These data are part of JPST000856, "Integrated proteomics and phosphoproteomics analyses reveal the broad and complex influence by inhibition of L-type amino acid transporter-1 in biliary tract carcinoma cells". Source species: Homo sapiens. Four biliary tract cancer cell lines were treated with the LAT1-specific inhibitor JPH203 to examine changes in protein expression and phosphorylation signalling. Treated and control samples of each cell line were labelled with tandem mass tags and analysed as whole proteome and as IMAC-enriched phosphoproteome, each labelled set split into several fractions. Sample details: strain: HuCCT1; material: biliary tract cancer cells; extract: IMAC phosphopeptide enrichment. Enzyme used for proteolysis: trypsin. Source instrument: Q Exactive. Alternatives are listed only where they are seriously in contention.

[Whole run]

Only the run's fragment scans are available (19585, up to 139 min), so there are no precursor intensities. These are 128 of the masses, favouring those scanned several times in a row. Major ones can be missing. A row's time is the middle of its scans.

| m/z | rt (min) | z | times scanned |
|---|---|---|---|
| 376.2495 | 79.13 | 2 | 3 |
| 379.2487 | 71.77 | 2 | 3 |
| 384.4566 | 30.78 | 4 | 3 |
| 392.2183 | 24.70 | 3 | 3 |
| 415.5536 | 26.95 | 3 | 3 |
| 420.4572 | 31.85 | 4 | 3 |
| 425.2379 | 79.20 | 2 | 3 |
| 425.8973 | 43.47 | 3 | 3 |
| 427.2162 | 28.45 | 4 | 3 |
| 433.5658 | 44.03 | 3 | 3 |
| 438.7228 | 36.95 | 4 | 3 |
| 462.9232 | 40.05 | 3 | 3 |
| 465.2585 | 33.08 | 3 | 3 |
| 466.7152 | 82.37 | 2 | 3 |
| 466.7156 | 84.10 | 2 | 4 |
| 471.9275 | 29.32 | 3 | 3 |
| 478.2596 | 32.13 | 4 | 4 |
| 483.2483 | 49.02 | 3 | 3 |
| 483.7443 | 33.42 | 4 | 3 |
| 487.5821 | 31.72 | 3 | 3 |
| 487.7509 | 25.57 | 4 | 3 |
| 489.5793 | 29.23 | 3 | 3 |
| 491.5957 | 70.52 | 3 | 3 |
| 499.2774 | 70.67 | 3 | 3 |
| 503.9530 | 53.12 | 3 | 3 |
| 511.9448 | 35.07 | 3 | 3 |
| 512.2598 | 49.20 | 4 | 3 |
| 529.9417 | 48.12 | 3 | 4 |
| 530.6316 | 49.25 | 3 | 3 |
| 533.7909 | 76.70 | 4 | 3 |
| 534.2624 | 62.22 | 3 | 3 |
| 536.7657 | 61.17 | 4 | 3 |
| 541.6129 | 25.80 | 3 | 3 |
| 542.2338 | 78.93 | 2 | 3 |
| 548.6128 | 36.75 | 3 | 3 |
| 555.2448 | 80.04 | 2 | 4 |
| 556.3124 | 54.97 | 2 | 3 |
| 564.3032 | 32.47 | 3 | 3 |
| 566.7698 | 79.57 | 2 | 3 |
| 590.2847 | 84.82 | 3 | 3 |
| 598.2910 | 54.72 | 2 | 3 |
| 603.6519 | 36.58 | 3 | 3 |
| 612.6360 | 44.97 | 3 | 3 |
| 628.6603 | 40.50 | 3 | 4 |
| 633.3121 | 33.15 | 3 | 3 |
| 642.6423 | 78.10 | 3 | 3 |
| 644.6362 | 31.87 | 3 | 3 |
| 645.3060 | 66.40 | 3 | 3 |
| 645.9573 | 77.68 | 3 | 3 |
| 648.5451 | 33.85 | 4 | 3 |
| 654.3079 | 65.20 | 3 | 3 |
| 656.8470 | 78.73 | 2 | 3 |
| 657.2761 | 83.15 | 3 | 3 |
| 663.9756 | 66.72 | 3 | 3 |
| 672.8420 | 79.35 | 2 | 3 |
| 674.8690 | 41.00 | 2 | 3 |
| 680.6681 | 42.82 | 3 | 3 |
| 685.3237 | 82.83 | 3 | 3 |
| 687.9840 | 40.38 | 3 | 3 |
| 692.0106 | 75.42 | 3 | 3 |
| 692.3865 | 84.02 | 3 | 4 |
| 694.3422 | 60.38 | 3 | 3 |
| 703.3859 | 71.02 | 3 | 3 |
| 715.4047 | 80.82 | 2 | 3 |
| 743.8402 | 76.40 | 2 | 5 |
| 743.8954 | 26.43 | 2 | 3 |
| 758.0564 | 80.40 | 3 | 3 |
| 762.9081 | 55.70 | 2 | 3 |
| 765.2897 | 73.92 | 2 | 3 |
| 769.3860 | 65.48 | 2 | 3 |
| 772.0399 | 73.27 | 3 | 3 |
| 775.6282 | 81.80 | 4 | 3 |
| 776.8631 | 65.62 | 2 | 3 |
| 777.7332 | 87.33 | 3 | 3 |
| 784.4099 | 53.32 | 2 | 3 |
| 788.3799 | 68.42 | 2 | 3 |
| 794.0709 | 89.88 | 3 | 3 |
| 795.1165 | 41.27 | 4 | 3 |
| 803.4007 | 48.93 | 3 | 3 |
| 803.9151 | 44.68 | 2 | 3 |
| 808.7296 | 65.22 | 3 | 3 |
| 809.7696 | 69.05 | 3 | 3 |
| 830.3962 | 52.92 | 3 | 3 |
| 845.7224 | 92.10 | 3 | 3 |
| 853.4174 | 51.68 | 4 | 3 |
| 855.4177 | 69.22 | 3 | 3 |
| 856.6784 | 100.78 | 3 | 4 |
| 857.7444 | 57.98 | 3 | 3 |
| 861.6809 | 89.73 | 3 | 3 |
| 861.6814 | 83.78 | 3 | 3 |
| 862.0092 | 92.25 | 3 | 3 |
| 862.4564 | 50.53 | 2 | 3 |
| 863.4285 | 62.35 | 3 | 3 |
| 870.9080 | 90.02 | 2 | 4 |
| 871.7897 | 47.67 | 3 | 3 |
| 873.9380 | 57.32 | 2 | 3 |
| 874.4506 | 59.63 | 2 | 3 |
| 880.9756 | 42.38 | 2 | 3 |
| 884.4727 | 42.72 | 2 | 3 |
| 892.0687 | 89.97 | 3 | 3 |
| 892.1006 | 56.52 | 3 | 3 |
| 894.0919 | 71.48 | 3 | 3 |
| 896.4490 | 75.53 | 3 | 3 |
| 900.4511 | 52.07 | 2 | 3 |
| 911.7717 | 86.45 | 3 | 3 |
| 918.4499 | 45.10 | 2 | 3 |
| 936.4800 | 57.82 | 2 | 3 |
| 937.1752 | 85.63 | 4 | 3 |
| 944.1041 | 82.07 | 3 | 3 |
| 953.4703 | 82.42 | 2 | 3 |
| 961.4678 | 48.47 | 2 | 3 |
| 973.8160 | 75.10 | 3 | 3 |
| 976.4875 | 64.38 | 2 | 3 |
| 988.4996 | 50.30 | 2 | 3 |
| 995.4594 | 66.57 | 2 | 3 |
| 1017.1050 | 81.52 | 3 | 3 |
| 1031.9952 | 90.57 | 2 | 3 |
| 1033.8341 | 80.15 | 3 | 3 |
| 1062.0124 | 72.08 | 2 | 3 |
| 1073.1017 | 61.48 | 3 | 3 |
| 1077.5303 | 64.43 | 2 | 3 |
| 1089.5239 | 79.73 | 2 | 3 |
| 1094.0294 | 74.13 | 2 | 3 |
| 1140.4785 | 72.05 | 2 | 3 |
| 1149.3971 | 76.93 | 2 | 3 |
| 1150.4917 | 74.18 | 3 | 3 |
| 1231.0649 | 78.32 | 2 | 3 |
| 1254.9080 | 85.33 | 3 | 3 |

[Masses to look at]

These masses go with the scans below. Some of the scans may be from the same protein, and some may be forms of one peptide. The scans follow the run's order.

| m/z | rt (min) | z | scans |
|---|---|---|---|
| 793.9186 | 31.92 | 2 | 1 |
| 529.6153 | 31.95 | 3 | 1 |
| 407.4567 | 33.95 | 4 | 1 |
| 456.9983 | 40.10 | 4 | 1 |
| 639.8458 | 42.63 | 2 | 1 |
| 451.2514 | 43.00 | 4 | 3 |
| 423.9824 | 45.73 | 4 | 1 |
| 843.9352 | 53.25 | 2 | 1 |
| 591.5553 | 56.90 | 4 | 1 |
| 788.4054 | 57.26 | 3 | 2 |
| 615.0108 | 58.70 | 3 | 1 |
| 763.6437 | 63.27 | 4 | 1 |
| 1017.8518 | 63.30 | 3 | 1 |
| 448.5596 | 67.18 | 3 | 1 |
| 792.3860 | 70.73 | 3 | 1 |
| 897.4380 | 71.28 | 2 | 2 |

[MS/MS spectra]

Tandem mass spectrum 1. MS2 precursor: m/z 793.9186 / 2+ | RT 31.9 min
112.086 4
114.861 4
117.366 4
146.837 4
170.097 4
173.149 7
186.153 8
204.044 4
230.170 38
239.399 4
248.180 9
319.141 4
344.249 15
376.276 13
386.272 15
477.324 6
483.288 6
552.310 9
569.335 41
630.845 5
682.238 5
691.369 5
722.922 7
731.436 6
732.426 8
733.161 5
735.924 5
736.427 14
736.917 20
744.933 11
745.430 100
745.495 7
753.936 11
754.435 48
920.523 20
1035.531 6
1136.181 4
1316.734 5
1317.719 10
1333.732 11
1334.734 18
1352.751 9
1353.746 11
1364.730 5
Ions assigned:
376.276	y1 +K[TMT6plex]
477.324	y2 +T
920.523	y7
386.272	b1 +[TMT6plex]-R
483.288	b2-NH3
569.335	b3-H3PO4
744.933	prec-H3PO4++
112.086	imm R-NH3
230.170	tag ion
Candidate: [TMT6plex]-RNS[Phospho]PSGTTTK[TMT6plex] (0.99)

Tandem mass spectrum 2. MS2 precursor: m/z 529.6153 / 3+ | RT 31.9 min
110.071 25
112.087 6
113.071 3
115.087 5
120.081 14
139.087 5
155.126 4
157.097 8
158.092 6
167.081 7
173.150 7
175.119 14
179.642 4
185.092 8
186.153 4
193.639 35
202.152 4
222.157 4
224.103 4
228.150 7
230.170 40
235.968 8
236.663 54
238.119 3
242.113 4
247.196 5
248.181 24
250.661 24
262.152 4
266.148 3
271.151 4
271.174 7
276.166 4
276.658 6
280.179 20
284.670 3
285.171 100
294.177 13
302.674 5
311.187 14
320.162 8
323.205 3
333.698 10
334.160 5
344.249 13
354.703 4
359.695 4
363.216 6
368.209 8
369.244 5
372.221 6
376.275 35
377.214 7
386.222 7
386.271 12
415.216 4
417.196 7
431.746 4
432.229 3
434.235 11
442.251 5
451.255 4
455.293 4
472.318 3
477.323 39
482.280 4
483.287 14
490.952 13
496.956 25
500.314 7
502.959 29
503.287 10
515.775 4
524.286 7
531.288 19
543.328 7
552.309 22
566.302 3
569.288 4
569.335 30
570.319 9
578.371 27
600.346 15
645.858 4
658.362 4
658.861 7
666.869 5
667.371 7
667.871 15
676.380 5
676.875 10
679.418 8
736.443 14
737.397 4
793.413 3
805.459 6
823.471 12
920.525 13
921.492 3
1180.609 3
The same neutral mass as scan 1, at another charge and at about the same time. The peaks in common include that scan's b1, y1, y2 and y7.
Ions assigned:
376.275	y1 +K[TMT6plex]
477.323	y2 +T
578.371	y3 +T
679.418	y4 +T
736.443	y5 +G
823.471	y6 +S
920.525	y7 +P
386.271	b1 +[TMT6plex]-R
193.639	b1++
500.314	b2 +N
250.661	b2++
334.160	b3++ +S[Phospho]
805.459	y6-H2O
483.287	b2-NH3
569.335	b3-H3PO4
285.171	b3-H3PO4++
333.698	b4-H3PO4++
377.214	b5-H3PO4++
417.196	b5-H2O++
472.318	a2
496.956	prec-H3PO4+++
157.097	PS-CO internal
167.081	PS-H2O internal
185.092	PS internal
224.103	PSG-H2O internal
242.113	PSG internal
112.087	imm R-NH3
230.170	tag ion
Candidate: [TMT6plex]-RNS[Phospho]PSGTTTK[TMT6plex] (0.99)

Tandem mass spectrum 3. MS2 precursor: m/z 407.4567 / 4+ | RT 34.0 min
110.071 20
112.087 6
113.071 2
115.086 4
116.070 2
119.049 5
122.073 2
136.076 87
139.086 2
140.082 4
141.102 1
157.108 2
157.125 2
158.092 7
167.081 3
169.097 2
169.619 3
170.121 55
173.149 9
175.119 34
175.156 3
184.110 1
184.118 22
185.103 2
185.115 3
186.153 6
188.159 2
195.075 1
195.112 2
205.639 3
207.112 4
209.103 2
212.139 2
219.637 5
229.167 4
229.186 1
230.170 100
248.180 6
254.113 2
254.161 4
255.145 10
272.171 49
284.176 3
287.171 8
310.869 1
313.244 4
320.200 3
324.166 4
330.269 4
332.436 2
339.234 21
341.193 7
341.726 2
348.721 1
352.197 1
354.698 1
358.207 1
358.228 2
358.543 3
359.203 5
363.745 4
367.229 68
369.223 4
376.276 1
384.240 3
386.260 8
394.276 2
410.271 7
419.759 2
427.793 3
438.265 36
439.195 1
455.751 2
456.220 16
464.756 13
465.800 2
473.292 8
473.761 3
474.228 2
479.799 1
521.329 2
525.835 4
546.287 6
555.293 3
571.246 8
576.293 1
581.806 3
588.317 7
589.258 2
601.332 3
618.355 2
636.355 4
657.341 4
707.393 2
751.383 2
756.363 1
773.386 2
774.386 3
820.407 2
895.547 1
Ions assigned:
175.119	y1 +R
272.171	y2 +P
367.229	b1 +[TMT6plex]-H
184.118	b1++
438.265	b2 +A
219.637	b2++
601.332	b3 +Y
479.799	b4++ +K[TMT6plex]
320.200	b4+++
358.543	b5+++ +D
157.108	y1-H2O
158.092	y1-NH3
254.161	y2-H2O
255.145	y2-NH3
341.193	y3-H3PO4
456.220	y4-H3PO4
571.246	y5-H3PO4
464.756	y6-H3PO4++
546.287	y7-H3PO4++
581.806	y8-H3PO4++
339.234	a1
410.271	a2
473.292	K[TMT6plex]D internal
521.329	YK[TMT6plex] internal
588.317	K[TMT6plex]DD internal
636.355	YK[TMT6plex]D internal
707.393	AYK[TMT6plex]D internal
751.383	YK[TMT6plex]DD internal
110.071	imm H
112.087	imm R-NH3
136.076	imm Y
230.170	tag ion
Candidate: [TMT6plex]-HAYK[TMT6plex]DDS[Phospho]PR (0.99)

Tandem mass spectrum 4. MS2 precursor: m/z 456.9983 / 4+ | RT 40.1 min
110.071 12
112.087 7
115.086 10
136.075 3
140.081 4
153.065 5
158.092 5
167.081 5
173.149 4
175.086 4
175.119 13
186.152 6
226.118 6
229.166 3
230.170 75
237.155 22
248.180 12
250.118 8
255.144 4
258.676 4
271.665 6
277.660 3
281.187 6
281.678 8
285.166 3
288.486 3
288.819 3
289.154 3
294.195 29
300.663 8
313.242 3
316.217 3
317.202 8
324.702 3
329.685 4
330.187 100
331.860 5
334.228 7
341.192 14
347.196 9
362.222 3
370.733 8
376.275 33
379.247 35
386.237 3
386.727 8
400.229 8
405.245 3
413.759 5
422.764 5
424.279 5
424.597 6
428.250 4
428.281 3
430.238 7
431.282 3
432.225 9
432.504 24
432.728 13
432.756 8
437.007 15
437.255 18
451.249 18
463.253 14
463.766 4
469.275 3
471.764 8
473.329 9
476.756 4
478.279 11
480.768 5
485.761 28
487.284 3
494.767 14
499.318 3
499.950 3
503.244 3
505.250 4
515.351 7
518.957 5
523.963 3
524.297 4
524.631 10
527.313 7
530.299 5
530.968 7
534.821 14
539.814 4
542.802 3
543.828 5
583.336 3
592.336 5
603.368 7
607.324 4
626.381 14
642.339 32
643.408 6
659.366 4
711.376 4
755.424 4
Ions assigned:
376.275	y1 +K[TMT6plex]
379.247	y4++ +PQR
317.202	b1 +[TMT6plex]-S
237.155	b2++ +R
659.366	b4 +AD
330.187	b4++
386.727	b5++ +L
451.249	b6++ +E
515.351	y2-NH3
643.408	y3-NH3
370.733	y4-NH3++
413.759	y5-H3PO4++
478.279	y6-H3PO4++
534.821	y7-H3PO4++
592.336	y8-H3PO4++
527.313	b3-NH3
642.339	b4-NH3
755.424	b5-NH3
485.761	b7-H3PO4++
432.504	prec-H3PO4++++
112.087	imm R-NH3
230.170	tag ion
432.756	prec-H3PO4++++ 13C
Candidate: [TMT6plex]-SRADLES[Phospho]PQRK[TMT6plex] (0.99)

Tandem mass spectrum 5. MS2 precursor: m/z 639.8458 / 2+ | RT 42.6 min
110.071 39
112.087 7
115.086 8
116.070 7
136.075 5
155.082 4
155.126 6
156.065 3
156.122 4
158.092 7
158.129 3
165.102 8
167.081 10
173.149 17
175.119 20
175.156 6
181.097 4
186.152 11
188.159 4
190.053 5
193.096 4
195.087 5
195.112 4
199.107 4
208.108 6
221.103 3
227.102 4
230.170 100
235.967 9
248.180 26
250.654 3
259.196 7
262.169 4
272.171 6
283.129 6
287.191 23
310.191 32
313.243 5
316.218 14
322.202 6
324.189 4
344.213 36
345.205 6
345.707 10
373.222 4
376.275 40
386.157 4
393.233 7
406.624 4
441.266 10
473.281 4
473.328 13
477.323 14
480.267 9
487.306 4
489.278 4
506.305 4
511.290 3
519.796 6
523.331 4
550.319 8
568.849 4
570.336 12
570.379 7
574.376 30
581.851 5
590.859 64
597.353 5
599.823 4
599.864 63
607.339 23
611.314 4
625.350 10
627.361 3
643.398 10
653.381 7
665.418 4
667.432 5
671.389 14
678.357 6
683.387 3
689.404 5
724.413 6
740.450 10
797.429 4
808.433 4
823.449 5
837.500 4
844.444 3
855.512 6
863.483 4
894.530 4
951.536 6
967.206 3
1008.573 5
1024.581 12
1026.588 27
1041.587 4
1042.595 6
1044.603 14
Ions assigned:
376.275	y1 +K[TMT6plex]
477.323	y2 +T
574.376	y3 +P
287.191	b1 +[TMT6plex]-G
344.213	b2 +G
441.266	b3 +P
643.398	y4-H3PO4
322.202	y4-H3PO4++
740.450	y5-H3PO4
837.500	y6-H3PO4
894.530	y7-H3PO4
607.339	b5-H3PO4
259.196	a1
316.218	a2
590.859	prec-H3PO4++
230.170	tag ion
Candidate: [TMT6plex]-GGPPS[Phospho]PTK[TMT6plex] (0.99)

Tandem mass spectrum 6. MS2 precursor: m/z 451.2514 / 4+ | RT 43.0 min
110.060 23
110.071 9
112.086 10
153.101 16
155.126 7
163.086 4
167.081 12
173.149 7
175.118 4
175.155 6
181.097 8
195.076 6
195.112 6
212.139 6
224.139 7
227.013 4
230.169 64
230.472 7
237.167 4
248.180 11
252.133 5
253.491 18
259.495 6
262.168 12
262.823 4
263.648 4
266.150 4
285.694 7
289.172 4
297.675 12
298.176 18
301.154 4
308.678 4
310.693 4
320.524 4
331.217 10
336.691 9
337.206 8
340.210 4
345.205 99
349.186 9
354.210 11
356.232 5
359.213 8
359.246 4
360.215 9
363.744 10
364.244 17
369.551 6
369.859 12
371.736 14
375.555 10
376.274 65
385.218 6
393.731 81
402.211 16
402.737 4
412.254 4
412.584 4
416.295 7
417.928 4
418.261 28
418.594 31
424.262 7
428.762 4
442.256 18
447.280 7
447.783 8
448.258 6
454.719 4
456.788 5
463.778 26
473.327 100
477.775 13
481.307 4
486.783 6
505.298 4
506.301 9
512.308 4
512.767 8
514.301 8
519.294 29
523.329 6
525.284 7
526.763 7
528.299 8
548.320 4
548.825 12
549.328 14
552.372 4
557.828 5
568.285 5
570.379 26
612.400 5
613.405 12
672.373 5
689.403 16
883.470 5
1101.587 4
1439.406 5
Ions assigned:
376.274	y1 +K[TMT6plex]
473.327	y2 +P
237.167	y2++
570.379	y3 +P
285.694	y3++
331.217	b1 +[TMT6plex]-T
359.246	y1-NH3
552.372	y3-H2O
230.169	tag ion
Candidate: [TMT6plex]-TK[TMT6plex]S[Phospho]PS[Phospho]LPPK[TMT6plex] (0.90)

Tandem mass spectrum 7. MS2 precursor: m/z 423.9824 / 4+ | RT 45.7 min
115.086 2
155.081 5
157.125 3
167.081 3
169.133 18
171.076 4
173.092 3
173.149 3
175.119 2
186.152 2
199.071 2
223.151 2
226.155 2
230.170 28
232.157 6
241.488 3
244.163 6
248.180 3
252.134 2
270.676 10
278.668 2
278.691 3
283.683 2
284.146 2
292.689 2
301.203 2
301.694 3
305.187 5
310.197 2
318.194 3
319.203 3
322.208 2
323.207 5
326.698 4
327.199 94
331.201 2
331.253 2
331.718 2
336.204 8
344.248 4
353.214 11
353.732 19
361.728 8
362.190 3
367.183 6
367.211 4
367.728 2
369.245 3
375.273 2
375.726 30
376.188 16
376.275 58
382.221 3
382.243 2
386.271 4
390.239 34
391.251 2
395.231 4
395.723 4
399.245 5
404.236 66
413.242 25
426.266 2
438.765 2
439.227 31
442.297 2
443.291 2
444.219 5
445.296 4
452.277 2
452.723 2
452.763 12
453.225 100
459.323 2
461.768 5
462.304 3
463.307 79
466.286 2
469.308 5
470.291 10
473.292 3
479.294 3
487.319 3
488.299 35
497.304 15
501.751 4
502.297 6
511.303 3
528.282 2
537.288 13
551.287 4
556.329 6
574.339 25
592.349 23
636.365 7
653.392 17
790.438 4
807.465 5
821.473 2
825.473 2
Ions assigned:
376.275	y1 +K[TMT6plex]
463.307	y2 +S
232.157	y2++
592.349	y3 +E
386.271	b1 +[TMT6plex]-R
487.319	b2 +T
244.163	b2++
292.689	b3++ +P
376.188	b4++ +S[Phospho]
453.225	b6++ +PG
501.751	b7++ +P
551.287	b8++ +V
445.296	y2-H2O
223.151	y2-H2O++
574.339	y3-H2O
469.308	b2-H2O
470.291	b2-NH3
283.683	b3-H2O++
653.392	b4-H3PO4
327.199	b4-H3PO4++
367.183	b4-H2O++
375.726	b5-H3PO4++
807.465	b6-H3PO4
404.236	b6-H3PO4++
444.219	b6-H2O++
452.763	b7-H3PO4++
502.297	b8-H3PO4++
459.323	a2
155.081	PG internal
252.134	PGP internal
230.170	tag ion
Candidate: [TMT6plex]-RTPS[Phospho]PGPVESK[TMT6plex] (0.99)

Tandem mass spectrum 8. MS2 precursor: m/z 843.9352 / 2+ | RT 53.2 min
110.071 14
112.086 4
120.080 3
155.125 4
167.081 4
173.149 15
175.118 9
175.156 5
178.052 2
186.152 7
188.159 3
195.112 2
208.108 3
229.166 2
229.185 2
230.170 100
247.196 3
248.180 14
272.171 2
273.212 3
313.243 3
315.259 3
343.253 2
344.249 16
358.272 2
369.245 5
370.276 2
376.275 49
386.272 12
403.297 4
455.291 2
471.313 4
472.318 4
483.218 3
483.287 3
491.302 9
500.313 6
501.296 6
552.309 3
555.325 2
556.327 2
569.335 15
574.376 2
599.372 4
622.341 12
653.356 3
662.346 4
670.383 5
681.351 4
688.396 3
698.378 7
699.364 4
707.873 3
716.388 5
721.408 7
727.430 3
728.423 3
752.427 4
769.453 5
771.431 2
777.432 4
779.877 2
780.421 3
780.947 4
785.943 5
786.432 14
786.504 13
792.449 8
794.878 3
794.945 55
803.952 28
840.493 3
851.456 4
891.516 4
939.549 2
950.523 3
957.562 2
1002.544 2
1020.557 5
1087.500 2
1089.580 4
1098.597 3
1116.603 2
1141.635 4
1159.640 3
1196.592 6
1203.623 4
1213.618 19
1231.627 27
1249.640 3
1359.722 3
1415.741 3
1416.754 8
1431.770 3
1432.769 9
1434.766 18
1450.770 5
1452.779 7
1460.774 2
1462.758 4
Ions assigned:
376.275	y1 +K[TMT6plex]
491.302	y2 +D
622.341	y3 +M
721.408	y4 +V
792.449	y5 +A
891.516	y6 +V
1020.557	y7 +E
386.272	b1 +[TMT6plex]-R
500.313	b2 +N
1002.544	y7-H2O
1089.580	y8-H3PO4
1203.623	y9-H3PO4
483.287	b2-NH3
569.335	b3-H3PO4
698.378	b4-H3PO4
1098.597	b8-H3PO4
1213.618	b9-H3PO4
358.272	a1
472.318	a2
794.945	prec-H3PO4++
112.086	imm R-NH3
230.170	tag ion
Candidate: [TMT6plex]-RNS[Phospho]EVAVMDK[TMT6plex] (0.99)

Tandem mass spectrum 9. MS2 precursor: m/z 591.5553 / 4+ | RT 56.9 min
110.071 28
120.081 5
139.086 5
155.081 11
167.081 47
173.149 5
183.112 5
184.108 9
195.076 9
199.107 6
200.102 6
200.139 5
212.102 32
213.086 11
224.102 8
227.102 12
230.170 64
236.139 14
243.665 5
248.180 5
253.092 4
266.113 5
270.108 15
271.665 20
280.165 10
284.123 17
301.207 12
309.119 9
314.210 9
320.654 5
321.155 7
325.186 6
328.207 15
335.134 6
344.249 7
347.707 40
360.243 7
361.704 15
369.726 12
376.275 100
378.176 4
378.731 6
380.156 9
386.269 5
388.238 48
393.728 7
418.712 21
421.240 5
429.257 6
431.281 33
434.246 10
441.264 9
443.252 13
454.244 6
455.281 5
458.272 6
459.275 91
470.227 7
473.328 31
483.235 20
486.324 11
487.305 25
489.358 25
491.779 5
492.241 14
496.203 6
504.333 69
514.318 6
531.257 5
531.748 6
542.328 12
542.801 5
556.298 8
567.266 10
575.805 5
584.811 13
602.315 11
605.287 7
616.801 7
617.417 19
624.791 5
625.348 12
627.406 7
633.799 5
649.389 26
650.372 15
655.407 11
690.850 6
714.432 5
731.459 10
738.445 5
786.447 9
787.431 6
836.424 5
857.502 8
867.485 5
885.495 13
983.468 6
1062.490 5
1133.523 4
Ions assigned:
376.275	y1 +K[TMT6plex]
504.333	y2 +Q
617.417	y3 +I
731.459	y4 +N
386.269	b1 +[TMT6plex]-R
320.654	b3++ +S[Phospho]S
983.468	b6 +ITE
492.241	b6++
605.287	b8++ +PE
633.799	b9++ +G
486.324	y2-H2O
487.305	y2-NH3
714.432	y4-NH3
542.328	b3-H3PO4
271.665	b3-H3PO4++
655.407	b4-H3PO4
328.207	b4-H3PO4++
836.424	b5-H2O
378.731	b5-H3PO4++
418.712	b5-H2O++
885.495	b6-H3PO4
443.252	b6-H3PO4++
483.235	b6-H2O++
491.779	b7-H3PO4++
556.298	b8-H3PO4++
584.811	b9-H3PO4++
624.791	b9-H2O++
690.850	b11-H3PO4++
266.113	PEG-H2O internal
270.108	GPN[Deamidated] internal
284.123	PEG internal
325.186	PNI internal
496.203	PEGPN[Deamidated] internal
230.170	tag ion
Candidate: [TMT6plex]-RS[Phospho]SITEPEGPN[Deamidated]GPNIQK[TMT6plex] (0.80); [TMT6plex]-RSS[Phospho]ITEPEGPNGPNIQK[TMT6plex] at M+1 (0.05)

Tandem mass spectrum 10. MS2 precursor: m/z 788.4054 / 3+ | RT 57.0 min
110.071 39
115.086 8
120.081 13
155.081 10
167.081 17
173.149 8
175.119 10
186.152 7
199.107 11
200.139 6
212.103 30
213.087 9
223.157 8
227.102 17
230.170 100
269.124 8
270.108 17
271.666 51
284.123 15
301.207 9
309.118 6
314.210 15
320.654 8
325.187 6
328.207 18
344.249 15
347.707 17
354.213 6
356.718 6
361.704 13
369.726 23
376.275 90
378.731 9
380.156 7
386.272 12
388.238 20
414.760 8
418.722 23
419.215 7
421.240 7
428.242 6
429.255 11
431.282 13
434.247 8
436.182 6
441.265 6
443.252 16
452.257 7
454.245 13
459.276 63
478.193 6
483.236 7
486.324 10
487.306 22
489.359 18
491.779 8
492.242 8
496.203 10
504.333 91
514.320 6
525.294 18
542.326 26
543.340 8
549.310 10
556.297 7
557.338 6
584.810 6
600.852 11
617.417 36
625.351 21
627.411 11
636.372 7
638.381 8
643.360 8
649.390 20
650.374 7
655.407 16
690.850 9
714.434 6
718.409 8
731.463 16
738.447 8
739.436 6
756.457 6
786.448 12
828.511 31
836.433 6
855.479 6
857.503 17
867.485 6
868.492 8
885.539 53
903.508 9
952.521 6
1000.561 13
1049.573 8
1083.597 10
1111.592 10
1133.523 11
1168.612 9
Ions assigned:
376.275	y1 +K[TMT6plex]
504.333	y2 +Q
617.417	y3 +I
731.463	y4 +N
828.511	y5 +P
414.760	y5++
885.539	y6 +G
1000.561	y7 +N[Deamidated]
549.310	y8++ +P
386.272	b1 +[TMT6plex]-R
320.654	b3++ +SS[Phospho]
492.242	b6++ +ITE
486.324	y2-H2O
487.306	y2-NH3
714.434	y4-NH3
542.326	b3-H3PO4
271.666	b3-H3PO4++
655.407	b4-H3PO4
328.207	b4-H3PO4++
756.457	b5-H3PO4
378.731	b5-H3PO4++
443.252	b6-H3PO4++
483.236	b6-H2O++
491.779	b7-H3PO4++
1111.592	b8-H3PO4
556.297	b8-H3PO4++
1168.612	b9-H3PO4
584.810	b9-H3PO4++
690.850	b11-H3PO4++
155.081	GP internal
199.107	EP-CO internal
212.103	PN internal
213.087	PN[Deamidated] internal
227.102	EP internal
269.124	GPN internal
270.108	GPN[Deamidated] internal
284.123	PEG internal
325.187	PNI internal
496.203	PEGPN[Deamidated] internal
230.170	tag ion
Candidate: [TMT6plex]-RSS[Phospho]ITEPEGPN[Deamidated]GPNIQK[TMT6plex] (0.90)

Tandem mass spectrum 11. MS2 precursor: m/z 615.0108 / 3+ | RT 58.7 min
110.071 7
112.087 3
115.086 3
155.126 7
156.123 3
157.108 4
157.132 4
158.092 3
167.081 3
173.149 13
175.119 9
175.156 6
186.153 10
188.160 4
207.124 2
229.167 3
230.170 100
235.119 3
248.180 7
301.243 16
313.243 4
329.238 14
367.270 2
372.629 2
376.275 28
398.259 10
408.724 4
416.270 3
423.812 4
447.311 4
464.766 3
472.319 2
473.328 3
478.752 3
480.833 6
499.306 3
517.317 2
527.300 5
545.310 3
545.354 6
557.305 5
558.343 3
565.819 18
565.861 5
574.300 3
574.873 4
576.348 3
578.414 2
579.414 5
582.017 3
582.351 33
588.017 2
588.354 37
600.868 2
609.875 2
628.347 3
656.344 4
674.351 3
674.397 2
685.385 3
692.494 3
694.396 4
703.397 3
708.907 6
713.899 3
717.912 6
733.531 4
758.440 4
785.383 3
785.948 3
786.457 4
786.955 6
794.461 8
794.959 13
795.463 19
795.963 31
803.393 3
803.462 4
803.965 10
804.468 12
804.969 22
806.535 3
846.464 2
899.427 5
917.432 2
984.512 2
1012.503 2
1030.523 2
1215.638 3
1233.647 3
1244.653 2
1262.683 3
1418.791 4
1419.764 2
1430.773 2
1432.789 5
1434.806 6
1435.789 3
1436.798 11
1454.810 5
Ions assigned:
376.275	y1 +K[TMT6plex]
733.531	y2 +K[TMT6plex]
367.270	y2++
423.812	y3++ +L
480.833	y4++ +N
545.354	y5++ +E
609.875	y6++ +E
674.397	y7++ +E
329.238	b1 +[TMT6plex]-V
472.319	y4-NH3++
600.868	y6-H2O++
708.907	y8-H3PO4++
398.259	b2-H3PO4
527.300	b3-H3PO4
656.344	b4-H3PO4
785.383	b5-H3PO4
899.427	b6-H3PO4
1012.503	b7-H3PO4
685.385	b8-H3PO4++
301.243	a1
582.351	prec-H3PO4+++
230.170	tag ion
Candidate: [TMT6plex]-VS[Phospho]EEENLK[TMT6plex]K[TMT6plex] (0.99)

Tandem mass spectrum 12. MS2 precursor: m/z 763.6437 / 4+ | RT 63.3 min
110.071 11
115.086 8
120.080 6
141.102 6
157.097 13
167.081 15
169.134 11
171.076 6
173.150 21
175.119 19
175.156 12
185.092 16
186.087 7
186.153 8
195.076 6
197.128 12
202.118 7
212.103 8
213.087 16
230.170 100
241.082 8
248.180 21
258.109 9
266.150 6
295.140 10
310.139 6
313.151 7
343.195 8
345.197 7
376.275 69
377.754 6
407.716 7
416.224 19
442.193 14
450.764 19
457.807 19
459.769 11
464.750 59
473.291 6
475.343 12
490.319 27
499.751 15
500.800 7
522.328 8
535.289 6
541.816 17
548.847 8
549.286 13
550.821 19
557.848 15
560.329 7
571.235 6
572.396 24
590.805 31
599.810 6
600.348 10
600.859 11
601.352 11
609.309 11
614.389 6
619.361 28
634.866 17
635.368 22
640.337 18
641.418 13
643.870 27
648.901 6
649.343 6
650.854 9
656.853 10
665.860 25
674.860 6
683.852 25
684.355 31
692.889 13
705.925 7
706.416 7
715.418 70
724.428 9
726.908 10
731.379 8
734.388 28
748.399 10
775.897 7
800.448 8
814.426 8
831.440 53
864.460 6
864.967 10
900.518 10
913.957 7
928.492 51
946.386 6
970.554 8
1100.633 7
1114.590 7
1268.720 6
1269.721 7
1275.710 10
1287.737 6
Ions assigned:
376.275	y1 +K[TMT6plex]
490.319	y2 +N
619.361	y3 +E
734.388	y4 +D
831.440	y5 +P
416.224	y5++
928.492	y6 +P
464.750	y6++
499.751	b4++
549.286	b5++ +V
599.810	b6++ +T
649.343	b7++ +V
473.291	y2-NH3
601.352	y3-H2O
900.518	b4-H3PO4
450.764	b4-H3PO4++
1100.633	b6-H3PO4
550.821	b6-H3PO4++
590.805	b6-H2O++
640.337	b7-H2O++
643.870	b8-H3PO4++
683.852	b8-H2O++
775.897	b10-H2O++
864.460	b12-H3PO4++
157.097	SP-CO internal
167.081	SP-H2O internal
185.092	SP internal
186.087	NA internal
213.087	PD internal
258.109	QE internal
266.150	APP internal
295.140	PSQ-H2O internal
310.139	PPD internal
313.151	PSQ internal
442.193	PSQE internal
230.170	tag ion
684.355	b8-H2O++ 13C
864.967	b12-H3PO4++ 13C
Candidate: [TMT6plex]-S[Phospho]K[TMT6plex]EDVTVSPSQEINAPPDENK[TMT6plex] (0.99)

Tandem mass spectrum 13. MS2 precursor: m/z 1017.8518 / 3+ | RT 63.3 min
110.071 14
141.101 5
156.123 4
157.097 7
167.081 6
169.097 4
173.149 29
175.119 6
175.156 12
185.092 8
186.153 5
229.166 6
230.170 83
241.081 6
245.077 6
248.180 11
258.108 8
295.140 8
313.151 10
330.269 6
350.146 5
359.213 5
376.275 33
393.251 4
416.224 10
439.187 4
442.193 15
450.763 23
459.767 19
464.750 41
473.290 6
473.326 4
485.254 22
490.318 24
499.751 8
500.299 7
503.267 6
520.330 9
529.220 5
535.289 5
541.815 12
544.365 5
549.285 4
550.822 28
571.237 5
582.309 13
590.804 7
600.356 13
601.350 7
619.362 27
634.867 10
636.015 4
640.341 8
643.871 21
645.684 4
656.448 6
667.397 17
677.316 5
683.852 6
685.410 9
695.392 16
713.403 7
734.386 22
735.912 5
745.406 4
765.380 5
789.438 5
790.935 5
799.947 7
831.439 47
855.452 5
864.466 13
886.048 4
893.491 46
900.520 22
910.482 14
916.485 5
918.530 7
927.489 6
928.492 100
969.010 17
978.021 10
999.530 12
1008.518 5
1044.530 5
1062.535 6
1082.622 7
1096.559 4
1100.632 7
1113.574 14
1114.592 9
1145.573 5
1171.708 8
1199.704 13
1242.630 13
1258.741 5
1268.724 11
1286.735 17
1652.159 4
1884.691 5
Same neutral mass as scan 12, in a different charge state and at about the same time. The peaks in common include scan 12's y1, y2, y3, y4, y5, y5++, y6 and y6++.
Ions assigned:
376.275	y1 +K[TMT6plex]
490.318	y2 +N
619.362	y3 +E
734.386	y4 +D
831.439	y5 +P
416.224	y5++
928.492	y6 +P
464.750	y6++
999.530	y7 +A
1113.574	y8 +N
499.751	b4++
549.285	b5++ +V
1062.535	b15++
473.290	y2-NH3
601.350	y3-H2O
910.482	y6-H2O
656.448	b2-H3PO4
393.251	b3-H3PO4++
900.520	b4-H3PO4
450.763	b4-H3PO4++
500.299	b5-H3PO4++
1100.632	b6-H3PO4
550.822	b6-H3PO4++
590.804	b6-H2O++
1199.704	b7-H3PO4
600.356	b7-H3PO4++
640.341	b7-H2O++
1286.735	b8-H3PO4
643.871	b8-H3PO4++
683.852	b8-H2O++
735.912	b10-H3PO4++
799.947	b11-H3PO4++
864.466	b12-H3PO4++
978.021	b14-H3PO4++
141.101	AP-CO internal
157.097	SP-CO internal
167.081	SP-H2O internal
169.097	AP internal
185.092	SP internal
245.077	ED internal
258.108	QE internal
295.140	PSQ-H2O internal
313.151	PSQ internal
442.193	PSQE internal
230.170	tag ion
Candidate: [TMT6plex]-S[Phospho]K[TMT6plex]EDVTVSPSQEINAPPDENK[TMT6plex] (0.99)

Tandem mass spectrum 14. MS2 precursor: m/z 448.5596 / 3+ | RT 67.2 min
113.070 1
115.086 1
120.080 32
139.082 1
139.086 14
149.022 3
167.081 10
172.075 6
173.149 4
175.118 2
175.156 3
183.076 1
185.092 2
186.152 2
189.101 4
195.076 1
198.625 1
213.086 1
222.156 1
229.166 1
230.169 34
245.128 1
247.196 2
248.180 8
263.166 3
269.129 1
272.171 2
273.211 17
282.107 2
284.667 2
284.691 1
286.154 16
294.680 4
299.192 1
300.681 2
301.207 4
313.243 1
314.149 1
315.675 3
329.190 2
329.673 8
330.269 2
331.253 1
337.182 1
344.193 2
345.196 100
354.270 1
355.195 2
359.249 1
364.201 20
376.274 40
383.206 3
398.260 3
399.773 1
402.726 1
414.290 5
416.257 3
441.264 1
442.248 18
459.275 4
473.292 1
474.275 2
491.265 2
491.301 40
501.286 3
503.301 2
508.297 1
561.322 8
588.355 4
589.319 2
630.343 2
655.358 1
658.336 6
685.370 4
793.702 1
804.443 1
Ions assigned:
376.274	y1 +K[TMT6plex]
491.301	y2 +D
588.355	y3 +P
294.680	y3++
345.196	b1 +[TMT6plex]-D
442.248	b2 +P
589.319	b3 +F
359.249	y1-NH3
473.292	y2-H2O
474.275	y2-NH3
329.190	y4-H3PO4++
804.443	y5-H3PO4
402.726	y5-H3PO4++
658.336	b4-H3PO4
561.322	a3
185.092	PD-CO internal
213.086	PD internal
245.128	PF internal
120.080	imm F
230.169	tag ion
Candidate: [TMT6plex]-DPFS[Phospho]PDK[TMT6plex] (0.98)

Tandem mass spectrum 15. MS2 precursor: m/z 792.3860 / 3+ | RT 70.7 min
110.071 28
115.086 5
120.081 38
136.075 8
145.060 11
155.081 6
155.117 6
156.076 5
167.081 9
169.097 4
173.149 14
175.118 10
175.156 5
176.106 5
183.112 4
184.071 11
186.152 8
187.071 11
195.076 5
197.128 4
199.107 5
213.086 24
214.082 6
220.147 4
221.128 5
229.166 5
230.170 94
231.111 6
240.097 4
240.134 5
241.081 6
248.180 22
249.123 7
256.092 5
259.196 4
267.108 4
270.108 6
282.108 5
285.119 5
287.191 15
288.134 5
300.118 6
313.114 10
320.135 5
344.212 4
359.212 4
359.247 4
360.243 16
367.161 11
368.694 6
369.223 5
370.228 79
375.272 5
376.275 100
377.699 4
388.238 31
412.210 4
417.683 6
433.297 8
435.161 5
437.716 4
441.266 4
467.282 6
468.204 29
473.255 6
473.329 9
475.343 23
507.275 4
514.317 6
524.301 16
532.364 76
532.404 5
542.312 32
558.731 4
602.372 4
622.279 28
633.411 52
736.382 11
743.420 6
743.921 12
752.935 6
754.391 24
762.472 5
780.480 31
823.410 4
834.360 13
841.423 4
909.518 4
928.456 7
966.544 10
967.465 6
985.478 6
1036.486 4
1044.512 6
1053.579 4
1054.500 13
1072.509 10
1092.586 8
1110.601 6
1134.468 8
Ions assigned:
376.275	y1 +K[TMT6plex]
475.343	y2 +V
532.364	y3 +G
633.411	y4 +T
780.480	y5 +F
909.518	y6 +E
966.544	y7 +G
1053.579	y8 +S
1110.601	y9 +G
287.191	b1 +[TMT6plex]-G
468.204	b2 +T[Phospho]
622.279	b4 +PG
834.360	b6 +PD
359.247	y1-NH3
762.472	y5-H2O
1092.586	y9-H2O
370.228	b2-H3PO4
467.282	b3-H3PO4
524.301	b4-H3PO4
736.382	b6-H3PO4
823.410	b7-H3PO4
967.465	b9-H3PO4
1054.500	b10-H3PO4
1134.468	b10-H2O
259.196	a1
145.060	SG internal
155.081	PG internal
187.071	GE internal
213.086	PD internal
221.128	FT-CO internal
231.111	FT-H2O internal
249.123	FT internal
270.108	GPD internal
282.108	PDS-H2O internal
300.118	PDS internal
367.161	PGPD internal
120.081	imm F
230.170	tag ion
Candidate: [TMT6plex]-GT[Phospho]PGPDSSGSLGSGEFTGVK[TMT6plex] (0.60); [TMT6plex]-GTPGPDSSGS[Phospho]LGSGEFTGVK[TMT6plex] (0.30); [TMT6plex]-GTPGPDSSGSLGS[Phospho]GEFTGVK[TMT6plex] (0.05)
Localization is not certain.

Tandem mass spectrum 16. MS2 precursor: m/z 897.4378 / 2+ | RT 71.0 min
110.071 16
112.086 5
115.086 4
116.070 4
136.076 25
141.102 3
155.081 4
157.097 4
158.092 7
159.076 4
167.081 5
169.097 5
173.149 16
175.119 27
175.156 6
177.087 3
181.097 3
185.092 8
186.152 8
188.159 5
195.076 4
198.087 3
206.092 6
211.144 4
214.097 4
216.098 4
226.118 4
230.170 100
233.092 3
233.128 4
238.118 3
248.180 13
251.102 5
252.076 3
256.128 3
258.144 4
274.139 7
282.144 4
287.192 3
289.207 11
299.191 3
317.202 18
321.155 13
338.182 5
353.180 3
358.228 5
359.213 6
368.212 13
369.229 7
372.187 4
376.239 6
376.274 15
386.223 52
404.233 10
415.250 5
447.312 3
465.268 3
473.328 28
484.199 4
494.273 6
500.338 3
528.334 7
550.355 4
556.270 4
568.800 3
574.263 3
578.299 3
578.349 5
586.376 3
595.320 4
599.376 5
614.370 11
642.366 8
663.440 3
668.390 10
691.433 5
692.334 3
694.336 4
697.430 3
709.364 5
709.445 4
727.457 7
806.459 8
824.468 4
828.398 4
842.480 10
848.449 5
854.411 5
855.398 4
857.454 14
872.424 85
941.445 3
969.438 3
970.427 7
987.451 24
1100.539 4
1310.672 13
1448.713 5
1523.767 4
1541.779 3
Ions assigned:
175.119	y1 +R
338.182	y2 +Y
494.273	y4 +GV
595.320	y5 +T
709.364	y6 +N
872.424	y7 +Y
987.451	y8 +N[Deamidated]
1100.539	y9 +L
1310.672	y11 +PL
317.202	b1 +[TMT6plex]-S
484.199	b2 +S[Phospho]
694.336	b4 +PL
158.092	y1-NH3
321.155	y2-NH3
692.334	y6-NH3
854.411	y7-H2O
855.398	y7-NH3
969.438	y8-H2O
970.427	y8-NH3
386.223	b2-H3PO4
709.445	b5-H3PO4
824.468	b6-H3PO4
289.207	a1
848.449	prec-H3PO4++
258.144	TGV internal
372.187	NTGV internal
112.086	imm R-NH3
136.076	imm Y
230.170	tag ion
Candidate: [TMT6plex]-SS[Phospho]PLLN[Deamidated]YNTGVYR (0.90)

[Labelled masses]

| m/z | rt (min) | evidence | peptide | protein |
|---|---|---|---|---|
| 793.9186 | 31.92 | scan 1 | [TMT6plex]-RNS[Phospho]PSGTTTK[TMT6plex] | FAM83B |
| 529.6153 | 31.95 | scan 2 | [TMT6plex]-RNS[Phospho]PSGTTTK[TMT6plex] | FAM83B |
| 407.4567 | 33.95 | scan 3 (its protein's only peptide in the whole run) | [TMT6plex]-HAYK[TMT6plex]DDS[Phospho]PR | AKAP17A (rests on one peptide) |
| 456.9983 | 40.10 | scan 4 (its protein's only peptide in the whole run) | [TMT6plex]-SRADLES[Phospho]PQRK[TMT6plex] | KLF13 (rests on one peptide) |
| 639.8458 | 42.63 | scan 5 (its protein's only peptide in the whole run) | [TMT6plex]-GGPPS[Phospho]PTK[TMT6plex] | MAGI3 (rests on one peptide) |
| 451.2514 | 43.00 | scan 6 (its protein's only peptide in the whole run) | [TMT6plex]-TK[TMT6plex]S[Phospho]PS[Phospho]LPPK[TMT6plex] | ELK3 (rests on one peptide) |
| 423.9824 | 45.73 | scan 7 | [TMT6plex]-RTPS[Phospho]PGPVESK[TMT6plex] | FAM83B |
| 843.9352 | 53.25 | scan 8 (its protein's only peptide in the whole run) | [TMT6plex]-RNS[Phospho]EVAVMDK[TMT6plex] | TP53BP2 (rests on one peptide) |
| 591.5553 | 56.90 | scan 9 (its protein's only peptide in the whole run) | [TMT6plex]-RS[Phospho]SITEPEGPN[Deamidated]GPNIQK[TMT6plex] (modification uncertain) | TP53BP2 (rests on one peptide) |
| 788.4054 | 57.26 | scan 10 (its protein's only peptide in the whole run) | [TMT6plex]-RSS[Phospho]ITEPEGPN[Deamidated]GPNIQK[TMT6plex] | TP53BP2 (rests on one peptide) |
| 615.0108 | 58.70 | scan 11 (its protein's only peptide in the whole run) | [TMT6plex]-VS[Phospho]EEENLK[TMT6plex]K[TMT6plex] | RRP15 (rests on one peptide) |
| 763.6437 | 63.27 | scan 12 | [TMT6plex]-S[Phospho]K[TMT6plex]EDVTVSPSQEINAPPDENK[TMT6plex] | FAM83B |
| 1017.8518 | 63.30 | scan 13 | [TMT6plex]-S[Phospho]K[TMT6plex]EDVTVSPSQEINAPPDENK[TMT6plex] | FAM83B |
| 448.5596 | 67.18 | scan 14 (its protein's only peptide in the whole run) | [TMT6plex]-DPFS[Phospho]PDK[TMT6plex] | BRMS1L (rests on one peptide) |
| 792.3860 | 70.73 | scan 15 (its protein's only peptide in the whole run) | [TMT6plex]-GT[Phospho]PGPDSSGSLGSGEFTGVK[TMT6plex] (site uncertain) | EPS15L1 (rests on one peptide) |
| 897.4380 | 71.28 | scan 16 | [TMT6plex]-SS[Phospho]PLLN[Deamidated]YNTGVYR | FAM83B |

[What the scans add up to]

- Scans 1, 2, 7, 12, 13 and 16: 4 peptides of Protein FAM83B (FAM83B, Q5T0W9). These scans cover residues 727-736, 845-876 and 975-987 of its 1011 residues.
- Scans 8, 9 and 10: 2 peptides of Apoptosis-stimulating of p53 protein 2 (TP53BP2, Q13625). These scans cover residues 294-303 and 735-751 of its 1128 residues.